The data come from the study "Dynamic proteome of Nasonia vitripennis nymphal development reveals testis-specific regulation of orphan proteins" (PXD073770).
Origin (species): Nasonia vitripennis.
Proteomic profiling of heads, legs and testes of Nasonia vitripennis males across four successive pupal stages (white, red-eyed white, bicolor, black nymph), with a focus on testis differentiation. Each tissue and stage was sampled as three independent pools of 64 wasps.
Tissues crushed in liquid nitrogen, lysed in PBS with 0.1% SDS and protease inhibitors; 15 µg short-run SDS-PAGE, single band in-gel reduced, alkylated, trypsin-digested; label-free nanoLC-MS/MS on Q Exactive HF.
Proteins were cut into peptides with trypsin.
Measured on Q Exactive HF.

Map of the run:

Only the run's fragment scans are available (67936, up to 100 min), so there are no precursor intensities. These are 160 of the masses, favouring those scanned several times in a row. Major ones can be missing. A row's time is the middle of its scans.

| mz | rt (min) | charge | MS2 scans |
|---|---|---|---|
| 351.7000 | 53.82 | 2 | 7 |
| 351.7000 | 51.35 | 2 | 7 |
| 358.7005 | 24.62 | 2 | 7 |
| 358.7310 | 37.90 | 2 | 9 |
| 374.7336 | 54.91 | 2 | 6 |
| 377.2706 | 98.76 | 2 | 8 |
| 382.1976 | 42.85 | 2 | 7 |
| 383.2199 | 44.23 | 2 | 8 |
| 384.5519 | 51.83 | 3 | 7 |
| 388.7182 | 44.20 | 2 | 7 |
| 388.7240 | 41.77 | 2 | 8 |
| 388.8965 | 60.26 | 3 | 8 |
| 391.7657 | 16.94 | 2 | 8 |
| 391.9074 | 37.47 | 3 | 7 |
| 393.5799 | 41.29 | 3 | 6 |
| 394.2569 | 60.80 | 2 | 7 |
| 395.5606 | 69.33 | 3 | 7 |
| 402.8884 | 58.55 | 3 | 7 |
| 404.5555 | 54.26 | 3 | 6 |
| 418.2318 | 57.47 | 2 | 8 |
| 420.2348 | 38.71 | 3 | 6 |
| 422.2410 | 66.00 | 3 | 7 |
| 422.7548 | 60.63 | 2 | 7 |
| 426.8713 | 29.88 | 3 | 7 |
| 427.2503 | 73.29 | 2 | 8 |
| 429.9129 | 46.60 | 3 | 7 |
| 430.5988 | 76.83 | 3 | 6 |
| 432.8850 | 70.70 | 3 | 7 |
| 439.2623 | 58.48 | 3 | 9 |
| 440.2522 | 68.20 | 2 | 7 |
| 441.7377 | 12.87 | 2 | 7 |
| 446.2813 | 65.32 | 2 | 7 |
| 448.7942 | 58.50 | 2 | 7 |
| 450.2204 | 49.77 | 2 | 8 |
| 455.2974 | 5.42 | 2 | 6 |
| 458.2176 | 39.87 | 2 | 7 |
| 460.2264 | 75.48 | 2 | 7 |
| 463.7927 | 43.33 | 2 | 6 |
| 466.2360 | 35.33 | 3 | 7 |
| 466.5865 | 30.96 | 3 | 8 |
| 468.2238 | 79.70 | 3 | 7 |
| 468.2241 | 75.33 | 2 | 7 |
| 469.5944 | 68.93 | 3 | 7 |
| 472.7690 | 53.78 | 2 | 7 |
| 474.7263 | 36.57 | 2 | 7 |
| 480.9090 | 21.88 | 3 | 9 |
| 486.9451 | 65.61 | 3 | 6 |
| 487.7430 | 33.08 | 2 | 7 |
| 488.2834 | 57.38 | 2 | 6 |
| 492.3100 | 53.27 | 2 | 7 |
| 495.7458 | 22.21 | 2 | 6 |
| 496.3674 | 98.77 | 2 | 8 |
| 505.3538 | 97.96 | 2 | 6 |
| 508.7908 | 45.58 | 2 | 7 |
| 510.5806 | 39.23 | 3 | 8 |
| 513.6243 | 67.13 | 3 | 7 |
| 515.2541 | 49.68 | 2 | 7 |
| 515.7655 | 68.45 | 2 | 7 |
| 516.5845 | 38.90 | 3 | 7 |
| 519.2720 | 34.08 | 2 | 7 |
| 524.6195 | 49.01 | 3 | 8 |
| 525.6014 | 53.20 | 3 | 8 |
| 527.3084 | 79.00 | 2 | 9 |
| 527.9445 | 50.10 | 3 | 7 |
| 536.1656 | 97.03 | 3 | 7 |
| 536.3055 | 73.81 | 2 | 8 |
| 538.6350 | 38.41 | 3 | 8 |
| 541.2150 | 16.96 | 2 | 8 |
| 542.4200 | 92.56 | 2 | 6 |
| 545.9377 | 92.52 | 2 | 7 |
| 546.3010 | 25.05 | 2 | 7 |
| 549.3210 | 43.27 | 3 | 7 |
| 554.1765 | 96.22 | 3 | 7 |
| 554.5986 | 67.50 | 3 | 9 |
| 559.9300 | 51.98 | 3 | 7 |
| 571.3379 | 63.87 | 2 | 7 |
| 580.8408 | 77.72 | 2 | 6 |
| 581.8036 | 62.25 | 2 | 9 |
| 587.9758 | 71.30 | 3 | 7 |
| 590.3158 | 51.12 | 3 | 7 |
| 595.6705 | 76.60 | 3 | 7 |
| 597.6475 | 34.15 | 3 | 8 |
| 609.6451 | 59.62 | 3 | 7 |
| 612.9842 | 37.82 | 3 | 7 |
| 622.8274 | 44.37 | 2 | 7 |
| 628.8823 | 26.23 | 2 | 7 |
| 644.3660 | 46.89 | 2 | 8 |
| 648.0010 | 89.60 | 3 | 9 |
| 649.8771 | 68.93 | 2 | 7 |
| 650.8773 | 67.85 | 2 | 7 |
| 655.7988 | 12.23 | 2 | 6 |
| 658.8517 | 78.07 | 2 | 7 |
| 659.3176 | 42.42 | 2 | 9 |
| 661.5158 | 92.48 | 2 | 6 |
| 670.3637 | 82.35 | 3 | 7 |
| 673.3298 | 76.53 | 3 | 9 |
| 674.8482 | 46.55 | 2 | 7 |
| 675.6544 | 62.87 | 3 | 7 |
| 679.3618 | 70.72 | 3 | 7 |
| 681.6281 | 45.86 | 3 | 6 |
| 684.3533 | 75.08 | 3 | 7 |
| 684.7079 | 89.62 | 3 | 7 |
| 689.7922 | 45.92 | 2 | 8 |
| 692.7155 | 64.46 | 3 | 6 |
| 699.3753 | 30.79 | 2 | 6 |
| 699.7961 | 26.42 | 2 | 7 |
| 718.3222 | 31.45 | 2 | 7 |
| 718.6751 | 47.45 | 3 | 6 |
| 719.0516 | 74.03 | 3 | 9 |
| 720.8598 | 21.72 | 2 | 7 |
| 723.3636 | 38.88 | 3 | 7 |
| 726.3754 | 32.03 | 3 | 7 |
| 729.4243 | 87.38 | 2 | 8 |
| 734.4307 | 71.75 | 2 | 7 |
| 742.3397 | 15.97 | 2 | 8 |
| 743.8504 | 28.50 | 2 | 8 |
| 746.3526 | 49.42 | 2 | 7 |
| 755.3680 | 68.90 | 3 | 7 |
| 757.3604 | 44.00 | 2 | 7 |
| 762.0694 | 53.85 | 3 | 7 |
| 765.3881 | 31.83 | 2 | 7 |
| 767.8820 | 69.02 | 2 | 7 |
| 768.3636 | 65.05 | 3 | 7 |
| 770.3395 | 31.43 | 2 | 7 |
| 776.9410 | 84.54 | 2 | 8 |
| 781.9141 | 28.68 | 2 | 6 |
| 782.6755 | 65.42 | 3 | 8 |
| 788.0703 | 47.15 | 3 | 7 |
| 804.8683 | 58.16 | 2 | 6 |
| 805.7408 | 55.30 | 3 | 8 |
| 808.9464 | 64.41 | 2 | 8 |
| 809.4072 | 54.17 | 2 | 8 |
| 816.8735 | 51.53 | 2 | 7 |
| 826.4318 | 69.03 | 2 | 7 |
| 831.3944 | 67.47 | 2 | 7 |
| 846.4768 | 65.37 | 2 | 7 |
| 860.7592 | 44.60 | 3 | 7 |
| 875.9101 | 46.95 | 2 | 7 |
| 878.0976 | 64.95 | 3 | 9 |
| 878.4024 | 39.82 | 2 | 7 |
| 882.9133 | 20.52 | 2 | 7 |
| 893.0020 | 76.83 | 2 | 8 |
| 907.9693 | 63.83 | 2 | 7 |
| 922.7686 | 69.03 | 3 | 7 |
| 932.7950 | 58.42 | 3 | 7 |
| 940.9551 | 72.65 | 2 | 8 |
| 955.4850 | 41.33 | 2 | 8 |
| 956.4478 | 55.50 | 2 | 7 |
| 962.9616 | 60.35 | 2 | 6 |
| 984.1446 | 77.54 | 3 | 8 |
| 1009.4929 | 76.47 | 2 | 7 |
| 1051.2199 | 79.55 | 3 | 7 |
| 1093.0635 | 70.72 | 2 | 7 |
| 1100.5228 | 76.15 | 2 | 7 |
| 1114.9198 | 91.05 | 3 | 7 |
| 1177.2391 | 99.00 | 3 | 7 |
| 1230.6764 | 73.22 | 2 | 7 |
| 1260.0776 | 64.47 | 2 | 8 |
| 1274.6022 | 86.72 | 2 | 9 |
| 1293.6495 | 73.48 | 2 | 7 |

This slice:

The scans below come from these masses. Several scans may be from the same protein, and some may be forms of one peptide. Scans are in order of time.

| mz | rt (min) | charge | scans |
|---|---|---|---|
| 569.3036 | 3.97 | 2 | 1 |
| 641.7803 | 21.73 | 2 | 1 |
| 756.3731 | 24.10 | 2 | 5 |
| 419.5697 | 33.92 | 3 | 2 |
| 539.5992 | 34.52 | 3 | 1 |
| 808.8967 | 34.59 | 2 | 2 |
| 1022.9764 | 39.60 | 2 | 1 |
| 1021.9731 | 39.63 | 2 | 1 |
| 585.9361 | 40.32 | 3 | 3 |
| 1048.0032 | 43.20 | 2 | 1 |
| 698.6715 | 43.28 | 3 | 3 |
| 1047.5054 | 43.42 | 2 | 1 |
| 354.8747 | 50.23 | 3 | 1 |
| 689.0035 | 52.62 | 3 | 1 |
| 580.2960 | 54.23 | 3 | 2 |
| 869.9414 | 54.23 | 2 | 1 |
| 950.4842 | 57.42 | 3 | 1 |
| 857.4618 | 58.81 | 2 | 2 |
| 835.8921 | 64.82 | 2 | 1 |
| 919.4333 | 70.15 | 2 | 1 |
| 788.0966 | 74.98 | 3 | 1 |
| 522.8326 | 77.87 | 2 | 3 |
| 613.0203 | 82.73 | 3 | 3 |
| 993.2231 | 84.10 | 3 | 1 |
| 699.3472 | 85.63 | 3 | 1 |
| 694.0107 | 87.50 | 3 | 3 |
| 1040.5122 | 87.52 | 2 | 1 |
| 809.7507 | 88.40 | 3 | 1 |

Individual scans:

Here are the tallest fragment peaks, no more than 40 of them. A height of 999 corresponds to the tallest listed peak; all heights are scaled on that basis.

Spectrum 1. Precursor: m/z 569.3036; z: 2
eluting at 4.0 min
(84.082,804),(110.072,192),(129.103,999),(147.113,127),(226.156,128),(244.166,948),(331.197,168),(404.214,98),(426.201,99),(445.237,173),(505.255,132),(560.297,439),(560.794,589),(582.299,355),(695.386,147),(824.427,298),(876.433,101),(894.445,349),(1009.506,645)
Match: KGQEIHNSPK (prob. 99%)
From: Titin (A0A7M7QQV0)
Identified fragments:
84.082  Imm-K-NH3
110.072  Imm-H
129.103  y1-H2O
147.113  y1
226.156  y2-H2O
244.166  y2
331.197  y3
404.214  b7++
426.201  b4-NH3
445.237  y4
505.255  y9++
560.297  precursor-H2O++
560.794  precursor-NH3++
582.299  y5
695.386  y6
824.427  y7
876.433  b8-H2O
894.445  b8
1009.506  y9

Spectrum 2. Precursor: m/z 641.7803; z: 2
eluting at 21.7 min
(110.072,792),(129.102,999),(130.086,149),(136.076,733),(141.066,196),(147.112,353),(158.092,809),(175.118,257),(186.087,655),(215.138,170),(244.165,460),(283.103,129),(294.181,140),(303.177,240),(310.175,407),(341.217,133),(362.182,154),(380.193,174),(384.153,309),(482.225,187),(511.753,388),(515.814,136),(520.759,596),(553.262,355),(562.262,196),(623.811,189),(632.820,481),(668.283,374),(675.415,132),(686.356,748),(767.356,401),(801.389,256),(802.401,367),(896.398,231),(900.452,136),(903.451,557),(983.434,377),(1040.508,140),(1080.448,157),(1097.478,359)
Match: NANSEVDAGDYK (prob. 99%)
From: Titin (A0A7M7QQV0)
Identified fragments:
129.102  y1-H2O
130.086  y1-NH3
136.076  Imm-Y
147.112  y1
158.092  a2
186.087  b2
283.103  b3-NH3
310.175  y2
482.225  y4
553.262  y5
668.283  y6
767.356  y7
896.398  y8
983.434  y9
1080.448  y10-NH3
1097.478  y10
Apparently also in the isolation window: ELHTEQLEQR/2 at m/z 641.82, with y1 175.118, y2 303.177, b3 380.193, y6 802.401, y7 903.451, y8 1040.508

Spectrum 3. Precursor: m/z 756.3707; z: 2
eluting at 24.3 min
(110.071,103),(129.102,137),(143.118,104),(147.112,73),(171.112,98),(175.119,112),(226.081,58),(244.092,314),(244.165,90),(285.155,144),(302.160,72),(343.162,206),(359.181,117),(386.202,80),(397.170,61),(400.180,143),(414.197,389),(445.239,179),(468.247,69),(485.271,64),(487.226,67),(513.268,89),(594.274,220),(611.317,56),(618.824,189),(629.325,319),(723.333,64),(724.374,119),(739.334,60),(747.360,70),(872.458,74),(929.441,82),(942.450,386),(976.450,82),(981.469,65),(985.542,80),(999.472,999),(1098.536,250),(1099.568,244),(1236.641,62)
Match: AVNEVGPSEPSPNSK (prob. 99%)
From: Titin (A0A7M7QQV0)
Identified fragments:
129.102  y1-H2O
143.118  a2
147.112  y1
171.112  b2
226.081  int(NE-H2O)
244.092  int(NE)
285.155  b3
343.162  int(VNE)
386.202  a4
397.170  b4-NH3
400.180  int(NEVG)
414.197  b4
445.239  y4
485.271  a5
513.268  b5
611.317  y6-H2O
629.325  y6
747.360  precursor-H2O++
942.450  y9
981.469  y10-H2O
999.472  y10
1098.536  y11

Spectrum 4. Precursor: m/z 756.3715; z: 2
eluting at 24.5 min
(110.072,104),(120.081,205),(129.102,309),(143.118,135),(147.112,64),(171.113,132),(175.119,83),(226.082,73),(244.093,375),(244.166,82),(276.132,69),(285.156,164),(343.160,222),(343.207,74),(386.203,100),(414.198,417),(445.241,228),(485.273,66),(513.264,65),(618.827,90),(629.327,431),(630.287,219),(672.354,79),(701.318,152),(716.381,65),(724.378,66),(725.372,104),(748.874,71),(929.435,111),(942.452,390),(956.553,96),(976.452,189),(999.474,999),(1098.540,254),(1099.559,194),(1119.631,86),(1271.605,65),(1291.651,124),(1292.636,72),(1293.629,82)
The same precursor as scan 3 and at about the same time. Recurring here: that scan's b4, b5, y1, y4, y6, y9, y10 and y11.
Match: AVNEVGPSEPSPNSK (prob. 99%)
From: Titin (A0A7M7QQV0)
Identified fragments:
129.102  y1-H2O
143.118  a2
147.112  y1
171.113  b2
226.082  int(NE-H2O)
244.093  int(NE)
285.156  b3
343.160  int(VNE)
386.203  a4
414.198  b4
445.241  y4
485.273  a5
513.264  b5
629.327  y6
942.452  y9
999.474  y10
1098.540  y11

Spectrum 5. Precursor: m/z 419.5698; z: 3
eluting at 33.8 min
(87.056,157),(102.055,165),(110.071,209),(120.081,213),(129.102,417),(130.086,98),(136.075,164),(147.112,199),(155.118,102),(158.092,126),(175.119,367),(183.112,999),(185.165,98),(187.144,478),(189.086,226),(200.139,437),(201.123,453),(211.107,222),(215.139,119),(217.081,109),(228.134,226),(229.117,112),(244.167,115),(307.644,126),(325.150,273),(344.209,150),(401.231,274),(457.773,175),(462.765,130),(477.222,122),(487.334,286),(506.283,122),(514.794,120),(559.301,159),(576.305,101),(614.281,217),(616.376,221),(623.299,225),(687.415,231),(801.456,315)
Match: EVNLNAEALKR (prob. 99%)
From: V-type proton ATPase subunit a (100116803, A0A7M7H6T3)
Identified fragments:
87.056  Imm-N
102.055  a1
158.092  y1-NH3
175.119  y1
200.139  y3-NH3++
201.123  a2
211.107  b2-H2O
228.134  int(NL)
229.117  b2
325.150  b3-H2O
344.209  y6++
401.231  y7++
457.773  y8++
487.334  y4
506.283  y9-NH3++
514.794  y9++
616.376  y5
687.415  y6
801.456  y7

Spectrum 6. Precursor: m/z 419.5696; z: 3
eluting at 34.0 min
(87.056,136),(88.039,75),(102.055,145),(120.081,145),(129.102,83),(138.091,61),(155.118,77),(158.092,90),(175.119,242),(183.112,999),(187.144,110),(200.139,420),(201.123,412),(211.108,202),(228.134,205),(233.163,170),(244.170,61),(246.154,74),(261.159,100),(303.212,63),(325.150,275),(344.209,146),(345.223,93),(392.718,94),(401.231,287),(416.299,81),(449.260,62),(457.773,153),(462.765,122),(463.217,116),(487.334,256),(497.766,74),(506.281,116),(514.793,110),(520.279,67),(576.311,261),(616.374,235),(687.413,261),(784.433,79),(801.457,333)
The same precursor as scan 5 and at about the same time. Recurring here: that scan's y4, y5, y6, y6++, y7, y7++, y8++ and y9++.
Match: EVNLNAEALKR (prob. 99%)
From: V-type proton ATPase subunit a (100116803, A0A7M7H6T3)
Identified fragments:
87.056  Imm-N
102.055  a1
158.092  y1-NH3
175.119  y1
200.139  y3-NH3++
201.123  a2
211.108  b2-H2O
228.134  int(NL)
244.170  y4++
303.212  y2
325.150  b3-H2O
344.209  y6++
392.718  y7-NH3++
401.231  y7++
416.299  y3
449.260  y8-NH3++
457.773  y8++
487.334  y4
506.281  y9-NH3++
514.793  y9++
616.374  y5
687.413  y6
784.433  y7-NH3
801.457  y7

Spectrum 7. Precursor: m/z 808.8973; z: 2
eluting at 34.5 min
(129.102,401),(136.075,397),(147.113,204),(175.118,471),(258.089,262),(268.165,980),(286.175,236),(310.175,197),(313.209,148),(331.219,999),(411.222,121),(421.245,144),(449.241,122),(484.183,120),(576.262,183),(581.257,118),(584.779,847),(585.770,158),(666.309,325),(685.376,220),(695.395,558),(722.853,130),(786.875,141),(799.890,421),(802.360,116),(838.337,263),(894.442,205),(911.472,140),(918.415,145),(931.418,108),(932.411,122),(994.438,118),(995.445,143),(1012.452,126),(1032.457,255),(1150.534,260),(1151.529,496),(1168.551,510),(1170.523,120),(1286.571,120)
Match: ATLYPC(cam)PEAPADRR (prob. 99%)
From: V-type proton ATPase subunit a (100116803, A0A7M7H6T3)
Identified fragments:
136.075  Imm-Y
175.118  y1
258.089  int(PC(cam))
268.165  b3-H2O
286.175  b3
313.209  y2-H2O
331.219  y2
421.245  a4
449.241  b4
484.183  int(PC(cam)PE)
576.262  y10-NH3++
581.257  int(PEAPAD)
584.779  y10++
666.309  y11++
685.376  y6
722.853  y12++
799.890  precursor-H2O++
894.442  y8-NH3
911.472  y8
932.411  b8
1150.534  y10-H2O
1151.529  y10-NH3
1168.551  y10
1286.571  b12

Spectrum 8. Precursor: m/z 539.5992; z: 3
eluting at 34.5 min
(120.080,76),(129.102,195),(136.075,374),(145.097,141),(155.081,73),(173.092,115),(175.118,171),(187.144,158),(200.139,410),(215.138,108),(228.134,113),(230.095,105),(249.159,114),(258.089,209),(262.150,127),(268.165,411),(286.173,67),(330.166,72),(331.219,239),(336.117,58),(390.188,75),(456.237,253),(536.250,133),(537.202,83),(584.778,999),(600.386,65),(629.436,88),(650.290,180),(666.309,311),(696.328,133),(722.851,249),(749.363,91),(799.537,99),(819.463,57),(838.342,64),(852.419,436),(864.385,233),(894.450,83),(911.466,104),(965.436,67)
The same neutral mass as scan 7, at another charge and at about the same time. The peaks in common include that scan's b3, y1, y2, y8, y10++, y11++ and y12++.
Match: ATLYPC(cam)PEAPADRR (prob. 99%)
From: V-type proton ATPase subunit a (100116803, A0A7M7H6T3)
Identified fragments:
136.075  Imm-Y
145.097  a2
155.081  b2-H2O
173.092  b2
175.118  y1
187.144  int(TL-CO)
215.138  int(TL)
230.095  int(PC(cam)-CO)
258.089  int(PC(cam))
268.165  b3-H2O
286.173  b3
331.219  y2
456.237  y8++
536.250  y9++
584.778  y10++
666.309  y11++
722.851  y12++
911.466  y8

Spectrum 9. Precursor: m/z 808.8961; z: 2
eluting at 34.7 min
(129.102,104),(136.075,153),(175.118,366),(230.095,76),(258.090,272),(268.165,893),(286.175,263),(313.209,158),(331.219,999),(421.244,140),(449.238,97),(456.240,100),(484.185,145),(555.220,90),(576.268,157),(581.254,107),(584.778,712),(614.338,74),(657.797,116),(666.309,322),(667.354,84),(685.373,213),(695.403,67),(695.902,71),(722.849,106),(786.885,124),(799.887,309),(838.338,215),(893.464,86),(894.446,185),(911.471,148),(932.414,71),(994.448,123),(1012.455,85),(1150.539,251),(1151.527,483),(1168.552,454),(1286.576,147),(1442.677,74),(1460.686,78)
The same neutral mass as scan 8, in a different charge state and at about the same time. The peaks in common include that scan's b3, y1, y2, y8, y8++, y10++, y11++ and y12++.
Match: ATLYPC(cam)PEAPADRR (prob. 99%)
From: V-type proton ATPase subunit a (100116803, A0A7M7H6T3)
Identified fragments:
136.075  Imm-Y
175.118  y1
230.095  int(PC(cam)-CO)
258.090  int(PC(cam))
268.165  b3-H2O
286.175  b3
313.209  y2-H2O
331.219  y2
421.244  a4
449.238  b4
456.240  y8++
484.185  int(PC(cam)PE)
555.220  int(PC(cam)PEA)
576.268  y10-NH3++
581.254  int(PEAPAD)
584.778  y10++
614.338  y5
657.797  y11-NH3++
666.309  y11++
667.354  y6-H2O
685.373  y6
722.849  y12++
799.887  precursor-H2O++
893.464  y8-H2O
894.446  y8-NH3
911.471  y8
932.414  b8
1150.539  y10-H2O
1151.527  y10-NH3
1168.552  y10
1286.576  b12
1442.677  b13

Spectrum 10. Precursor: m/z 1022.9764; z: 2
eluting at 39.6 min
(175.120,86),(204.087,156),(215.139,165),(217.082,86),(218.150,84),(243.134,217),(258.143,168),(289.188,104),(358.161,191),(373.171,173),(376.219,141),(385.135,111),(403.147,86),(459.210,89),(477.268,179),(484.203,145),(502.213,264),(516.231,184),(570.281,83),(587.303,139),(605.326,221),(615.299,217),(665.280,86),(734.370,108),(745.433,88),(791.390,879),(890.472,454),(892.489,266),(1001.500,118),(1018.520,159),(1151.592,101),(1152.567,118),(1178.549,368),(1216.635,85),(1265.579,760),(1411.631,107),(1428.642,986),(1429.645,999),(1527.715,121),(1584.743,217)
Match: IEDTGVYSC(cam)QVGEQTSAAK picked at isotope +2 (prob. 99%)
From: Titin (A0A7M7QQV0)
Identified fragments:
215.139  a2
217.082  int(DT)
218.150  y2
243.134  b2
258.143  int(TGV)
289.188  y3
358.161  b3
373.171  int(DTGV)
376.219  y4
403.147  int(EDTG)
459.210  b4
477.268  y5
516.231  b5
587.303  a6
605.326  y6
615.299  b6
734.370  y7
791.390  y8
1001.500  y10-NH3
1018.520  y10
1178.549  y11
1265.579  y12
1428.642  y13
1429.645  y13 13C
1527.715  y14
1584.743  y15

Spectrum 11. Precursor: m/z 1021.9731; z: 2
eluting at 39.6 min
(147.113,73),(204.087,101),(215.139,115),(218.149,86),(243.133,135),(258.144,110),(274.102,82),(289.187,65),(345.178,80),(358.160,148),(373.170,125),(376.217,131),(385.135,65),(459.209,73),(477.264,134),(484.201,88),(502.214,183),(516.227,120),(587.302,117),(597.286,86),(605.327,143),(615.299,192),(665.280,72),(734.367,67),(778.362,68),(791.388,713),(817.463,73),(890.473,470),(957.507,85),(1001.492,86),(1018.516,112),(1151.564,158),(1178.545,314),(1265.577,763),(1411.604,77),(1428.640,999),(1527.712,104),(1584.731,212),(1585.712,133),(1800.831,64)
Match: IEDTGVYSC(cam)QVGEQTSAAK (prob. 99%)
From: Titin (A0A7M7QQV0)
Identified fragments:
147.113  y1
215.139  a2
218.149  y2
243.133  b2
258.144  int(TGV)
274.102  int(DTG)
289.187  y3
358.160  b3
373.170  int(DTGV)
376.217  y4
459.209  b4
477.264  y5
516.227  b5
587.302  a6
597.286  b6-H2O
605.327  y6
615.299  b6
734.367  y7
778.362  b7
791.388  y8
1001.492  y10-NH3
1018.516  y10
1178.545  y11
1265.577  y12
1411.604  y13-NH3
1428.640  y13
1527.712  y14
1584.731  y15

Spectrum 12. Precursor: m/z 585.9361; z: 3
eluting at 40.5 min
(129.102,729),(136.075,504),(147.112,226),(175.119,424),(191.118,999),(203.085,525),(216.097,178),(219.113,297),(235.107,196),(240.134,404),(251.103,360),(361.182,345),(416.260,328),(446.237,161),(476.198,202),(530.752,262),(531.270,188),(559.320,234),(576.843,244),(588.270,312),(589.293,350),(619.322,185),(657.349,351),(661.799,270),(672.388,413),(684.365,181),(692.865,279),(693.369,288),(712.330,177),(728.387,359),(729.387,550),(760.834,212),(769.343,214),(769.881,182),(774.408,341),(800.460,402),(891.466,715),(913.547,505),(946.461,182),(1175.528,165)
Match: FVNEVRRC(cam)DEM(ox)ER (prob. 30%)
From: V-type proton ATPase subunit a (100116803, A0A7M7H6T3), if the peptide is right
Identified fragments:
175.119  y1
361.182  b3
531.270  b8++
589.293  b5
728.387  b6-NH3

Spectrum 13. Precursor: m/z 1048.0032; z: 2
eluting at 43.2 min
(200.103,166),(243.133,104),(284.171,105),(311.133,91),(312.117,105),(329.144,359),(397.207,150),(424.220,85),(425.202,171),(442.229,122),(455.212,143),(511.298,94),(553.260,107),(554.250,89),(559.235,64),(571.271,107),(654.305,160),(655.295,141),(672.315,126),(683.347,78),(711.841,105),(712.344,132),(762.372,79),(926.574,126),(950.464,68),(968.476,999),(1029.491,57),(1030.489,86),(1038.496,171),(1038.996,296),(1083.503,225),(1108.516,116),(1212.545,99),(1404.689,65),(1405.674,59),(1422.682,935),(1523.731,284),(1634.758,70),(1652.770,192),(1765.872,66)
Match: QAEIETPLEDPSTGDQVHK picked at isotope +1 (prob. 99%)
From: V-type proton ATPase subunit a (100116803, A0A7M7H6T3)
Identified fragments:
200.103  b2
243.133  int(EI)
284.171  y2
311.133  b3-H2O
312.117  b3-NH3
329.144  b3
424.220  b4-H2O
425.202  b4-NH3
442.229  b4
455.212  int(PLED)
511.298  y4
553.260  b5-H2O
554.250  b5-NH3
571.271  b5
654.305  b6-H2O
655.295  b6-NH3
672.315  b6
683.347  y6
711.841  y13++
712.344  y13++ 13C
762.372  y14++
950.464  y9-H2O
968.476  y9
1038.496  precursor-H2O++
1038.996  precursor-NH3++
1083.503  y10
1108.516  b10-H2O
1212.545  y11
1422.682  y13
1523.731  y14
1634.758  y15-H2O
1652.770  y15

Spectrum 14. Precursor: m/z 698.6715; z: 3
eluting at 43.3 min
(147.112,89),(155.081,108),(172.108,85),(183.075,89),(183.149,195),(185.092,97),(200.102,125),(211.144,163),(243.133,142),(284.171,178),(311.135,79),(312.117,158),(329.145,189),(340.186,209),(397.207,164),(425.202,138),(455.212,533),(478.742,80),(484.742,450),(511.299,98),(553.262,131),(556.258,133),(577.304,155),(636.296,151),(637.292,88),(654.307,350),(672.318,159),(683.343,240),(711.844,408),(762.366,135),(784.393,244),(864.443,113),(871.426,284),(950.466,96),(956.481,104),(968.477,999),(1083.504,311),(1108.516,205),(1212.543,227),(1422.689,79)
Match: QAEIETPLEDPSTGDQVHK (prob. 99%)
From: V-type proton ATPase subunit a (100116803, A0A7M7H6T3)
Identified fragments:
147.112  y1
172.108  a2
183.075  b2-NH3
183.149  int(PL-CO)
185.092  int(PS)
200.102  b2
211.144  int(PL)
243.133  int(EI)
284.171  y2
311.135  b3-H2O
312.117  b3-NH3
329.145  b3
340.186  int(PLE)
425.202  b4-NH3
455.212  int(PLED)
484.742  y9++
511.299  y4
553.262  b5-H2O
654.307  b6-H2O
672.318  b6
683.343  y6
711.844  y13++
762.366  y14++
784.393  y7
864.443  b8-H2O
871.426  y8
950.466  y9-H2O
968.477  y9
1083.504  y10
1108.516  b10-H2O
1212.543  y11
1422.689  y13

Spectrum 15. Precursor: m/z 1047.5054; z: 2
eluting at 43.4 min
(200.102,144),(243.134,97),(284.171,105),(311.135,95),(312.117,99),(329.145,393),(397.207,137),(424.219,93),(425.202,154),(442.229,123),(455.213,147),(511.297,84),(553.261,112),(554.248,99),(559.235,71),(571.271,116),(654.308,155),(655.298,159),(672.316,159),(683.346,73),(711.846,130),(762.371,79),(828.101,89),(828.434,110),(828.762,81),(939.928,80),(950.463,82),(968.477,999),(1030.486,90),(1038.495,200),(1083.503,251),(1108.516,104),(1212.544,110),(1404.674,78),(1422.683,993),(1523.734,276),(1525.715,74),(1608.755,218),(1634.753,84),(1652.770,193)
Same neutral mass as scan 14, in a different charge state and at about the same time. The peaks in common include scan 14's y4, y6, y9, y10, y11, y13, y13++ and y14++.
Match: QAEIETPLEDPSTGDQVHK (prob. 99%)
From: V-type proton ATPase subunit a (100116803, A0A7M7H6T3)
Identified fragments:
200.102  b2
243.134  int(EI)
284.171  y2
311.135  b3-H2O
312.117  b3-NH3
329.145  b3
424.219  b4-H2O
425.202  b4-NH3
442.229  b4
455.213  int(PLED)
511.297  y4
553.261  b5-H2O
554.248  b5-NH3
571.271  b5
654.308  b6-H2O
655.298  b6-NH3
672.316  b6
683.346  y6
711.846  y13++
762.371  y14++
950.463  y9-H2O
968.477  y9
1038.495  precursor-H2O++
1083.503  y10
1108.516  b10-H2O
1212.544  y11
1404.674  y13-H2O
1422.683  y13
1523.734  y14
1634.753  y15-H2O
1652.770  y15

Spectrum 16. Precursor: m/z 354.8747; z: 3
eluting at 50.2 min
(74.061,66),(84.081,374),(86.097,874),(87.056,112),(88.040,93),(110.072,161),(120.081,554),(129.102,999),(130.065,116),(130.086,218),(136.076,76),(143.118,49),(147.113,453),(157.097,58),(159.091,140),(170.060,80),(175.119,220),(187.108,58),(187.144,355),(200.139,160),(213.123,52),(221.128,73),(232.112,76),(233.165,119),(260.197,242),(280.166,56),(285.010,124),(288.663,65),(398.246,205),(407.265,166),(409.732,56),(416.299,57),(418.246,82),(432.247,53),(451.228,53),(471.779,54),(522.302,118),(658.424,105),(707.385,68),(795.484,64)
Match: NIKNWFIK (prob. 99%)
From: V-type proton ATPase subunit a (100116803, A0A7M7H6T3)
Identified fragments:
74.061  y1++
84.081  Imm-K-NH3
86.097  Imm-L/I
87.056  a1
120.081  Imm-F
129.102  y1-H2O
130.086  y1-NH3
147.113  y1
159.091  Imm-W
200.139  a2
260.197  y2
288.663  y4-NH3++
407.265  y3
409.732  y6-NH3++
418.246  y6++
707.385  y5

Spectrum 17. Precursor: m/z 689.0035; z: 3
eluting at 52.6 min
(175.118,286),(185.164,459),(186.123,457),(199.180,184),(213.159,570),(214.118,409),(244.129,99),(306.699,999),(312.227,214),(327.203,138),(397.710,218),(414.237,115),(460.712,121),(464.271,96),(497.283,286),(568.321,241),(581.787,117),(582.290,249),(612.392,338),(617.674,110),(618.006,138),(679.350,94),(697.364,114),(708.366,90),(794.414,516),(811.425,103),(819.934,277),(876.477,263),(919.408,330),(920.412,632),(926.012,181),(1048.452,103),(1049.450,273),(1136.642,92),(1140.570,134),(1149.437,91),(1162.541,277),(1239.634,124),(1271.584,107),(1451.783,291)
Match: KDGIPMLDTGENPEAPQPR (prob. 90%)
From: V-type proton ATPase subunit a (100116803, A0A7M7H6T3)
Identified fragments:
175.118  y1
244.129  b2
397.710  y7++
414.237  b4
497.283  y4
568.321  y5
679.350  y6-H2O
697.364  y6
794.414  y7
1271.584  b12
Apparently also in the isolation window: VLVLGATNRPDSLDPALRR/3 at m/z 688.40, with b2 213.159, b3 312.227, y5 612.392, b11 1136.642, b14 1451.783

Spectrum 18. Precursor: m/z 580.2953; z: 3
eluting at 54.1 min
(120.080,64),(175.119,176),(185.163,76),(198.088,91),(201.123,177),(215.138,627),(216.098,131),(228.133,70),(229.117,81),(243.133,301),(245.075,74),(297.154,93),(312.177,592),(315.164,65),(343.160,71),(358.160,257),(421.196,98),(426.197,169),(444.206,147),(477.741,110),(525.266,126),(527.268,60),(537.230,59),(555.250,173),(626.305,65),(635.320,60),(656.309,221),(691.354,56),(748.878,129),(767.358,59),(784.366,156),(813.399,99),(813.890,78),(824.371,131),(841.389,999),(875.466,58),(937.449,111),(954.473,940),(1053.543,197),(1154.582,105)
Match: IEDLNTVLGQTQDHR (prob. 99%)
From: V-type proton ATPase subunit a (100116803, A0A7M7H6T3)
Identified fragments:
175.119  y1
198.088  int(NT-H2O)
201.123  int(TV)
215.138  a2
216.098  int(NT)
228.133  int(LN)
229.117  int(DL)
243.133  b2
245.075  int(ED)
297.154  int(NTV-H2O)
312.177  y2
315.164  int(NTV)
343.160  int(DLN)
358.160  b3
421.196  y7++
444.206  int(DLNT)
477.741  y8++
527.268  y9++
626.305  y11-NH3++
656.309  y5
691.354  y12++
748.878  y13++
784.366  y6
813.399  y14++
824.371  y7-NH3
841.389  y7
937.449  y8-NH3
954.473  y8
1053.543  y9
1154.582  y10

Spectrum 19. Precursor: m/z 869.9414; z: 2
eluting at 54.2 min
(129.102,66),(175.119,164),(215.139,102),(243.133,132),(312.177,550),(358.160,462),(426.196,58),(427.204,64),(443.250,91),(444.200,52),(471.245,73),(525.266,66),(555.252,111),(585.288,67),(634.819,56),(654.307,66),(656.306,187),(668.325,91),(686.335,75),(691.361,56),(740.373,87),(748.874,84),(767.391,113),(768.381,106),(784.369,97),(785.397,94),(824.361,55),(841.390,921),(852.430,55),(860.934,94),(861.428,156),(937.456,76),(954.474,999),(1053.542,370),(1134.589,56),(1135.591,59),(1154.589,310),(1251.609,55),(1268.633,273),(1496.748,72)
Same neutral mass as scan 18, at another charge and at about the same time. Recurring here: scan 18's y5, y6, y7, y8, y9, y10, y12++ and y13++.
Match: IEDLNTVLGQTQDHR (prob. 99%)
From: V-type proton ATPase subunit a (100116803, A0A7M7H6T3)
Identified fragments:
175.119  y1
215.139  a2
243.133  b2
312.177  y2
358.160  b3
427.204  y3
443.250  a4
471.245  b4
585.288  b5
634.819  y11++
656.306  y5
668.325  b6-H2O
686.335  b6
691.361  y12++
748.874  y13++
767.391  b7-H2O
768.381  b7-NH3
784.369  y6
785.397  b7
824.361  y7-NH3
841.390  y7
860.934  precursor-H2O++
861.428  precursor-NH3++
954.474  y8
1053.542  y9
1154.589  y10
1251.609  y11-NH3
1268.633  y11
1496.748  y13

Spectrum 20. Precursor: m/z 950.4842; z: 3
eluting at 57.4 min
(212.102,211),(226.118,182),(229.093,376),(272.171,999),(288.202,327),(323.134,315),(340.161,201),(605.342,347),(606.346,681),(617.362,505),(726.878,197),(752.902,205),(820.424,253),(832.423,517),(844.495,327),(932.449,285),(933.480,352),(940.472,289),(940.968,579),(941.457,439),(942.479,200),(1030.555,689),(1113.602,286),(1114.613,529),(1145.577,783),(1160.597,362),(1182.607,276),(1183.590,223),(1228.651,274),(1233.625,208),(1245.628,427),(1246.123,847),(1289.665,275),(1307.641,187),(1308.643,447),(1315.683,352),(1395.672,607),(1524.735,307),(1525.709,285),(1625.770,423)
Match: NNKPLDKSPNITESYDGENISLEIR picked at isotope +3 (prob. 85%)
From: Titin (A0A7M7QQV0)
Identified fragments:
229.093  b2
288.202  y2
340.161  b3-NH3
617.362  y5
844.495  y7
1030.555  y9
1145.577  y10
1245.628  y22++
1246.123  y22++ 13C
1308.643  y11
1395.672  y12
1524.735  y13
1625.770  y14

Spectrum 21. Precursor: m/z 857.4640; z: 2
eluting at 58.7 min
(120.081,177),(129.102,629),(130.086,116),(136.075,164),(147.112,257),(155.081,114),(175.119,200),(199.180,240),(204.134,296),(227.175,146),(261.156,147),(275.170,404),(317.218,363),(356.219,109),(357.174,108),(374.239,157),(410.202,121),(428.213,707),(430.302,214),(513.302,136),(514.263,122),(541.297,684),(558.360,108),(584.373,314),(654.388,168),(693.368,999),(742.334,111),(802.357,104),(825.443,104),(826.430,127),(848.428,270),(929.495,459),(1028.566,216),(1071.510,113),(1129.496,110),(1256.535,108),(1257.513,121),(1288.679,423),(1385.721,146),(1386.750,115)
Match: IGTGPPYVSEEPIVAGK (prob. 90%)
From: Titin (A0A7M7QQV0)
Identified fragments:
129.102  y1-H2O
130.086  y1-NH3
136.075  Imm-Y
147.112  y1
155.081  int(GP)
204.134  y2
275.170  y3
374.239  y4
584.373  y6
693.368  y13++
825.443  y8-NH3
929.495  y9
1028.566  y10
1288.679  y12
1385.721  y13

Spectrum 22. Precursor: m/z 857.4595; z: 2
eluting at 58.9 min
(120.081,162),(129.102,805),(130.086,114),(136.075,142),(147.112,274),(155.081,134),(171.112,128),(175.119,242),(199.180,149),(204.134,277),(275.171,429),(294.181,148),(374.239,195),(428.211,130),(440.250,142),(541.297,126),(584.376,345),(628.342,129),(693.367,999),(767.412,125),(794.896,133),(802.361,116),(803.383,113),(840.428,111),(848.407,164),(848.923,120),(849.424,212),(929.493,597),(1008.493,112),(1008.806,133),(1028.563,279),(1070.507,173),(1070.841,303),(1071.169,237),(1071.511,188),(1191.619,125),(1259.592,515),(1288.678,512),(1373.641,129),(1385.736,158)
Same precursor as scan 21 and at about the same time. Shared peaks include that scan's y3, y4, y6, y9, y10, y12, y13 and y13++.
Match: IGTGPPYVSEEPIVAGK (prob. 99%)
From: Titin (A0A7M7QQV0)
Identified fragments:
129.102  y1-H2O
130.086  y1-NH3
136.075  Imm-Y
147.112  y1
155.081  int(GP)
171.112  b2
204.134  y2
275.171  y3
374.239  y4
584.376  y6
693.367  y13++
767.412  b8-H2O
929.493  y9
1028.563  y10
1191.619  y11
1288.678  y12
1385.736  y13

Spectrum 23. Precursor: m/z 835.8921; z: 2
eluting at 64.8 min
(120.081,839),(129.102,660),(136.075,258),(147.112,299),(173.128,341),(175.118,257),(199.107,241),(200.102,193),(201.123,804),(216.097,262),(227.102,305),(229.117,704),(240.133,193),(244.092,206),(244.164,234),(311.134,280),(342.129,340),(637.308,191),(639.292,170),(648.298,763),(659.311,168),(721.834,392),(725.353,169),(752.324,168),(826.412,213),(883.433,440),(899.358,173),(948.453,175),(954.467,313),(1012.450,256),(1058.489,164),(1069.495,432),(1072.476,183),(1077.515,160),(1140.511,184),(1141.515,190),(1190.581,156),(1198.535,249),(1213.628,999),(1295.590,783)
Match: EVFPEDAGTFTC(cam)VAK (prob. 99%)
From: Titin (A0A7M7QQV0)
Identified fragments:
120.081  Imm-F
129.102  y1-H2O
147.112  y1
199.107  int(PE-CO)
201.123  a2
227.102  int(PE)
229.117  b2
244.092  int(DAG)
342.129  int(PED)
639.292  y12-H2O++
648.298  y12++
721.834  y13++
826.412  y7
883.433  y8
954.467  y9
1069.495  y10
1198.535  y11
1295.590  y12

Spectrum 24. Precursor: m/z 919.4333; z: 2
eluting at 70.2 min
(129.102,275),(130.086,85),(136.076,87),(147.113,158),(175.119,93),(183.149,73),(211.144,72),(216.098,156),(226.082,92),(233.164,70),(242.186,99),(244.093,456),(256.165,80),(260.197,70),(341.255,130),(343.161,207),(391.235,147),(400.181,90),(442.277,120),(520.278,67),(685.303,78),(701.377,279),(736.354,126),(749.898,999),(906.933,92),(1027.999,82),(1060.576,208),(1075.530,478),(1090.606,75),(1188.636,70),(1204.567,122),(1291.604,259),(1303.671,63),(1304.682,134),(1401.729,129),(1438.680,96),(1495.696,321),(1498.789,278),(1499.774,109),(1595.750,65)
Match: NEVGFSEPLESEEPFK (prob. 90%)
From: Titin (A0A7M7QQV0)
Identified fragments:
129.102  y1-H2O
130.086  y1-NH3
147.113  y1
183.149  int(PL-CO)
211.144  int(PL)
216.098  a2
226.082  b2-H2O
244.093  b2
343.161  b3
391.235  y3
400.181  b4
520.278  y4
685.303  int(PLESEE)
736.354  y6
1075.530  y9
1204.567  y10
1291.604  y11
1438.680  y12
1495.696  y13
Apparently also in the isolation window: LKVPPPINQFTQTLDK/2 at m/z 920.02, with b2 242.186, b3 341.255, y11 1304.682, y12 1401.729, y13 1498.789

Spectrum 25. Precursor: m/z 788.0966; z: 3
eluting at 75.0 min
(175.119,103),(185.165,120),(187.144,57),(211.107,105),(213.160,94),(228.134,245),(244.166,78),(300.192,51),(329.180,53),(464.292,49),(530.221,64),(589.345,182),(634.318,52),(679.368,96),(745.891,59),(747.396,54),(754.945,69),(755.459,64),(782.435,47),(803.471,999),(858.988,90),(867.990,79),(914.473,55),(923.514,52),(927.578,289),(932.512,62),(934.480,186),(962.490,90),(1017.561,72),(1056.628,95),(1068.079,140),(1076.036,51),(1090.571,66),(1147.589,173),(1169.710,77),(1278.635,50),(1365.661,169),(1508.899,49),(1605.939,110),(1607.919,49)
Match: VQTGNQEPPEILEPLKPFAVR (prob. 99%)
From: Titin (A0A7M7QQV0)
Identified fragments:
175.119  y1
211.107  b2-NH3
228.134  b2
329.180  b3
464.292  y8++
589.345  y5
679.368  int(PPEILE)
754.945  y13++
803.471  y14++
858.988  y15-H2O++
867.990  y15++
923.514  y16-NH3++
927.578  y8
1017.561  y18++
1056.628  y9
1068.079  y19++
1169.710  y10
1605.939  y14

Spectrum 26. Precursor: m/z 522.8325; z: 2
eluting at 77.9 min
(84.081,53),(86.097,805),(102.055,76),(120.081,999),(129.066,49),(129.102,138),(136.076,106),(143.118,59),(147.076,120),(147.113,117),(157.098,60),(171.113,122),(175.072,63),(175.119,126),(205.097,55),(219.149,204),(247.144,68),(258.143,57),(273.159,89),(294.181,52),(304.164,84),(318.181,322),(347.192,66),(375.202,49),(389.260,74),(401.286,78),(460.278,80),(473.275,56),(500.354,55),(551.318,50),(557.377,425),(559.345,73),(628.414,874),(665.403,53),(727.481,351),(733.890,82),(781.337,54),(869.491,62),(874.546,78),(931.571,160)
Match: LGFVAGVILR (prob. 99%)
From: V-type proton ATPase subunit a (100116803, A0A7M7H6T3)
Identified fragments:
86.097  Imm-L/I
120.081  Imm-F
129.066  int(AG)
129.102  int(GV-CO)
143.118  a2
157.098  int(GV)
171.113  b2
175.119  y1
205.097  int(GF)
219.149  int(FV-CO)
247.144  int(FV)
304.164  int(GFV)
318.181  b3
375.202  int(GFVA)
401.286  y3
500.354  y4
557.377  y5
628.414  y6
727.481  y7
874.546  y8
931.571  y9

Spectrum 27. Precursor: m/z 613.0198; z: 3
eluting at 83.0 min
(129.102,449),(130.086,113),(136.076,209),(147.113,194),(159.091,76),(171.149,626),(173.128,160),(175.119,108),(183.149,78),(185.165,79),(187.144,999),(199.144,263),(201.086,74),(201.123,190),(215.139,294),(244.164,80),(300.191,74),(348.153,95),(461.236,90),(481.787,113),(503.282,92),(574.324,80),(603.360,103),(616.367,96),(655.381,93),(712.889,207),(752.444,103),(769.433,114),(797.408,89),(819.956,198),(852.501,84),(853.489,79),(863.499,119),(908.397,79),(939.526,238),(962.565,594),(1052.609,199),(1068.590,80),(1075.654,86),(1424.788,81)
Match: VVTLDGTVLSHVIENLK (prob. 99%)
From: Titin (A0A7M7QQV0)
Identified fragments:
129.102  y1-H2O
130.086  y1-NH3
147.113  y1
171.149  a2
199.144  b2
300.191  b3
503.282  y4
616.367  y5
655.381  y12++
712.889  y13++
769.433  y14++
819.956  y15++
852.501  y7
939.526  y8
1052.609  y9

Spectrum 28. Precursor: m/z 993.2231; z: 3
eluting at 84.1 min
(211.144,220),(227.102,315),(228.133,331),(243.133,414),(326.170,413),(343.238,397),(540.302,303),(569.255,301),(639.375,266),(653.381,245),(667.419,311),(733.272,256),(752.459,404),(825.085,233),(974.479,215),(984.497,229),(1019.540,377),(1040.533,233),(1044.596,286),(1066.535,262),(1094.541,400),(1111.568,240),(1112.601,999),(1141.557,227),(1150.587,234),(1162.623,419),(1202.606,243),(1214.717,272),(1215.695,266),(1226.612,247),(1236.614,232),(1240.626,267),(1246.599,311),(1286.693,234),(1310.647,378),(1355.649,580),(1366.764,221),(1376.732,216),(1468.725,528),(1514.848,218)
Match: LPEVTLVPLNEDAAFEIELSKPNIPVK picked at isotope +2 (prob. 60%)
From: Titin (A0A7M7QQV0), if the peptide is right
Identified fragments:
211.144  b2
326.170  int(PEV)
343.238  y3
540.302  b5
569.255  int(PLNED)
639.375  int(PEVTLV)
653.381  b6
667.419  y6
752.459  b7
1112.601  y20++

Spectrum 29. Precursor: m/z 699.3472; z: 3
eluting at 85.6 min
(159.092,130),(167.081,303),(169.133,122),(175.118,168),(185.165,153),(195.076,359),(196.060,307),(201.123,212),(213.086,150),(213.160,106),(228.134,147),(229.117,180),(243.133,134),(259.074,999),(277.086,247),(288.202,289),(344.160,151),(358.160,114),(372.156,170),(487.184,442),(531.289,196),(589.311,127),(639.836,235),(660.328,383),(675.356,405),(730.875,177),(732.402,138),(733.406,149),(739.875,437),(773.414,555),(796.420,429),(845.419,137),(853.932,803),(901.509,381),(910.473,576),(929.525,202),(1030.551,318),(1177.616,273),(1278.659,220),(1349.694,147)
Match: EM(ox)IDLEATFEKLENELR (prob. 99%)
From: V-type proton ATPase subunit a (100116803, A0A7M7H6T3)
Identified fragments:
175.118  y1
201.123  int(ID-CO)
213.086  b2-CH4SO
229.117  int(ID)
243.133  int(LE)
259.074  b2-H2O
277.086  b2
288.202  y2
358.160  int(DLE)
372.156  b3-H2O
487.184  b4-H2O
531.289  y4
589.311  y9++
639.836  y10++
660.328  y5
675.356  y11++
730.875  y12-H2O++
739.875  y12++
773.414  y6
796.420  y13++
845.419  y14-NH3++
853.932  y14++
901.509  y7
910.473  y15++
1030.551  y8
1177.616  y9
1278.659  y10
1349.694  y11

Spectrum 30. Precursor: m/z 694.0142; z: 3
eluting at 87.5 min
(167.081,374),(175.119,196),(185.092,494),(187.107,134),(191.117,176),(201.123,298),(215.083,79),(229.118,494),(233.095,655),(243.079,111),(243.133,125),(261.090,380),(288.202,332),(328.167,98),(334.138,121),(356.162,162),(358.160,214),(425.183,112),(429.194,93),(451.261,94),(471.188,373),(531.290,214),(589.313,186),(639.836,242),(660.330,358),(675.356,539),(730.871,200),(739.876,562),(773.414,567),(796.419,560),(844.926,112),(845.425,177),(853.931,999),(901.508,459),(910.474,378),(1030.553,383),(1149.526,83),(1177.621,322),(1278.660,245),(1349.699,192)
Relative to scan 29, this peptide measures about 16.00 Da lighter. Shared peaks include that scan's y10, y10++, y11, y11++, y12++, y13++, y14++ and y15++. Shifted by that mass: scan 29's b2 to 261.090.
Match: EMIDLEATFEKLENELR (prob. 99%)
From: V-type proton ATPase subunit a (100116803, A0A7M7H6T3)
Identified fragments:
175.119  y1
201.123  int(ID-CO)
229.118  int(ID)
233.095  a2
243.079  b2-H2O
243.133  int(LE)
261.090  b2
288.202  y2
356.162  b3-H2O
358.160  int(DLE)
429.194  int(DLEA)
451.261  y7++
471.188  b4-H2O
531.290  y4
589.313  y9++
639.836  y10++
660.330  y5
675.356  y11++
730.871  y12-H2O++
739.876  y12++
773.414  y6
796.419  y13++
844.926  y14-H2O++
845.425  y14-NH3++
853.931  y14++
901.508  y7
910.474  y15++
1030.553  y8
1177.621  y9
1278.660  y10
1349.699  y11

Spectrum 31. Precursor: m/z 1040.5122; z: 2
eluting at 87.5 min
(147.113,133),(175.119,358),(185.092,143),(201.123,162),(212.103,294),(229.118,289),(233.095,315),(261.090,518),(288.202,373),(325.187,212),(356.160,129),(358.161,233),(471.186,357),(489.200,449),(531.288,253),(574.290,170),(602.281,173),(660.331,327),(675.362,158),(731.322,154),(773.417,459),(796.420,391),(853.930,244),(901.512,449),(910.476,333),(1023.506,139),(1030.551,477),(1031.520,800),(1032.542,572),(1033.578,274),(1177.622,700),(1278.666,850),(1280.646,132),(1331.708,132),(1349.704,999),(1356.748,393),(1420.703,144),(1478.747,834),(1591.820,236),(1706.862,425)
The same neutral mass as scan 30, in a different charge state and at about the same time. Shared peaks include scan 30's y8, y9, y10, y11, y11++, y13++, y14++ and y15++.
Match: EMIDLEATFEKLENELR (prob. 99%)
From: V-type proton ATPase subunit a (100116803, A0A7M7H6T3)
Identified fragments:
175.119  y1
201.123  int(ID-CO)
229.118  int(ID)
233.095  a2
261.090  b2
288.202  y2
356.160  b3-H2O
358.161  int(DLE)
471.186  b4-H2O
489.200  b4
531.288  y4
574.290  a5
602.281  b5
660.331  y5
675.362  y11++
731.322  b6
773.417  y6
796.420  y13++
853.930  y14++
901.512  y7
910.476  y15++
1030.551  y8
1031.520  precursor-H2O++
1177.622  y9
1278.666  y10
1331.708  y11-H2O
1349.704  y11
1420.703  b12
1478.747  y12
1591.820  y13
1706.862  y14

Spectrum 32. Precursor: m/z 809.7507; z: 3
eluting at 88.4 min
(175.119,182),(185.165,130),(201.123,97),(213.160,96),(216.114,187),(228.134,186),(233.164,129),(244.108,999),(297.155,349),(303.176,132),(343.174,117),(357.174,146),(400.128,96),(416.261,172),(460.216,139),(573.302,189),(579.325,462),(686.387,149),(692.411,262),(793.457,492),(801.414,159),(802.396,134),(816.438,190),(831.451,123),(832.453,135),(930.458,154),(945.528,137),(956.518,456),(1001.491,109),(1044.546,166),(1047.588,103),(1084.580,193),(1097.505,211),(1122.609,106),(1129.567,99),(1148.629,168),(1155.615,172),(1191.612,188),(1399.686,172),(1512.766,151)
Match: GWVPAQYLLDEAQYTIYLQR (prob. 99%)
From: Titin (A0A7M7QQV0)
Identified fragments:
175.119  y1
216.114  a2
244.108  b2
297.155  int(PAQ)
303.176  y2
343.174  b3
416.261  y3
460.216  int(PAQY)
573.302  int(PAQYL)
579.325  y4
686.387  int(PAQYLL)
692.411  y5
793.457  y6
802.396  b7
956.518  y7
1084.580  y8
1155.615  y9
1399.686  y11
1512.766  y12

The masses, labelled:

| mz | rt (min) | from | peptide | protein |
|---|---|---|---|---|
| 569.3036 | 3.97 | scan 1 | KGQEIHNSPK | Titin (A0A7M7QQV0) |
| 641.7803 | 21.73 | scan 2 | NANSEVDAGDYK | Titin (A0A7M7QQV0) |
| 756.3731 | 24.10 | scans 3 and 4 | AVNEVGPSEPSPNSK | Titin (A0A7M7QQV0) |
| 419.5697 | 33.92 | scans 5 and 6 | EVNLNAEALKR | V-type proton ATPase subunit a (A0A7M7H6T3) |
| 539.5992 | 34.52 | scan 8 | ATLYPC(cam)PEAPADRR | V-type proton ATPase subunit a (A0A7M7H6T3) |
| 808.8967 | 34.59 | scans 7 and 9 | ATLYPC(cam)PEAPADRR | V-type proton ATPase subunit a (A0A7M7H6T3) |
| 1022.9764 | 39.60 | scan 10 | IEDTGVYSC(cam)QVGEQTSAAK picked at isotope +2 | Titin (A0A7M7QQV0) |
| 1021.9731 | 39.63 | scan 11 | IEDTGVYSC(cam)QVGEQTSAAK | Titin (A0A7M7QQV0) |
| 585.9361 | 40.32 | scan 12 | FVNEVRRC(cam)DEM(ox)ER (only a guess) | V-type proton ATPase subunit a (A0A7M7H6T3), if the peptide is right |
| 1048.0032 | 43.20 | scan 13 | QAEIETPLEDPSTGDQVHK picked at isotope +1 | V-type proton ATPase subunit a (A0A7M7H6T3) |
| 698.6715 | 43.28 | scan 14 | QAEIETPLEDPSTGDQVHK | V-type proton ATPase subunit a (A0A7M7H6T3) |
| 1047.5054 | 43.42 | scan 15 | QAEIETPLEDPSTGDQVHK | V-type proton ATPase subunit a (A0A7M7H6T3) |
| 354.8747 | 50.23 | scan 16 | NIKNWFIK | V-type proton ATPase subunit a (A0A7M7H6T3) |
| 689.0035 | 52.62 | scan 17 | KDGIPMLDTGENPEAPQPR | V-type proton ATPase subunit a (A0A7M7H6T3) |
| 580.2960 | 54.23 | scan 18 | IEDLNTVLGQTQDHR | V-type proton ATPase subunit a (A0A7M7H6T3) |
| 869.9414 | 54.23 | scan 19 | IEDLNTVLGQTQDHR | V-type proton ATPase subunit a (A0A7M7H6T3) |
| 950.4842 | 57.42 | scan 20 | NNKPLDKSPNITESYDGENISLEIR picked at isotope +3 | Titin (A0A7M7QQV0) |
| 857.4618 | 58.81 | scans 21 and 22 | IGTGPPYVSEEPIVAGK | Titin (A0A7M7QQV0) |
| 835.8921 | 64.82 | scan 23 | EVFPEDAGTFTC(cam)VAK | Titin (A0A7M7QQV0) |
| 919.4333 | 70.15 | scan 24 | NEVGFSEPLESEEPFK | Titin (A0A7M7QQV0) |
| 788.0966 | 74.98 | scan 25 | VQTGNQEPPEILEPLKPFAVR | Titin (A0A7M7QQV0) |
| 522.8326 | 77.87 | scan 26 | LGFVAGVILR | V-type proton ATPase subunit a (A0A7M7H6T3) |
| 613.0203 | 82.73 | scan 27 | VVTLDGTVLSHVIENLK | Titin (A0A7M7QQV0) |
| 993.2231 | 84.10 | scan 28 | LPEVTLVPLNEDAAFEIELSKPNIPVK picked at isotope +2 (uncertain) | Titin (A0A7M7QQV0), if the peptide is right |
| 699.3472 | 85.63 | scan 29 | EM(ox)IDLEATFEKLENELR | V-type proton ATPase subunit a (A0A7M7H6T3) |
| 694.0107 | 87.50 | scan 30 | EMIDLEATFEKLENELR | V-type proton ATPase subunit a (A0A7M7H6T3) |
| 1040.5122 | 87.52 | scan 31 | EMIDLEATFEKLENELR | V-type proton ATPase subunit a (A0A7M7H6T3) |
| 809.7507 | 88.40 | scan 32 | GWVPAQYLLDEAQYTIYLQR | Titin (A0A7M7QQV0) |

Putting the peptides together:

- Scans 1, 2, 3, 4, 10, 11, 20, 21, 22, 23, 24, 25, 27 and 32: 11 peptides of Titin (A0A7M7QQV0). These scans cover residues 18765-18784, 18870-18884, 19025-19045, 19166-19202, 19467-19485, 19529-19538, 19754-19768, 19864-19880, 19936-19952 and 20065-20080 of its 20151 residues. Scan 28 may belong here too.
- Scans 5, 6, 7, 8, 9, 13, 14, 15, 16, 17, 18, 19, 26, 29, 30 and 31: 8 peptides of V-type proton ATPase subunit a (100116803, A0A7M7H6T3). These scans cover residues 74-120, 178-187, 209-227, 252-265, 275-289 and 299-306 of its 849 residues. Scan 12 may belong here too.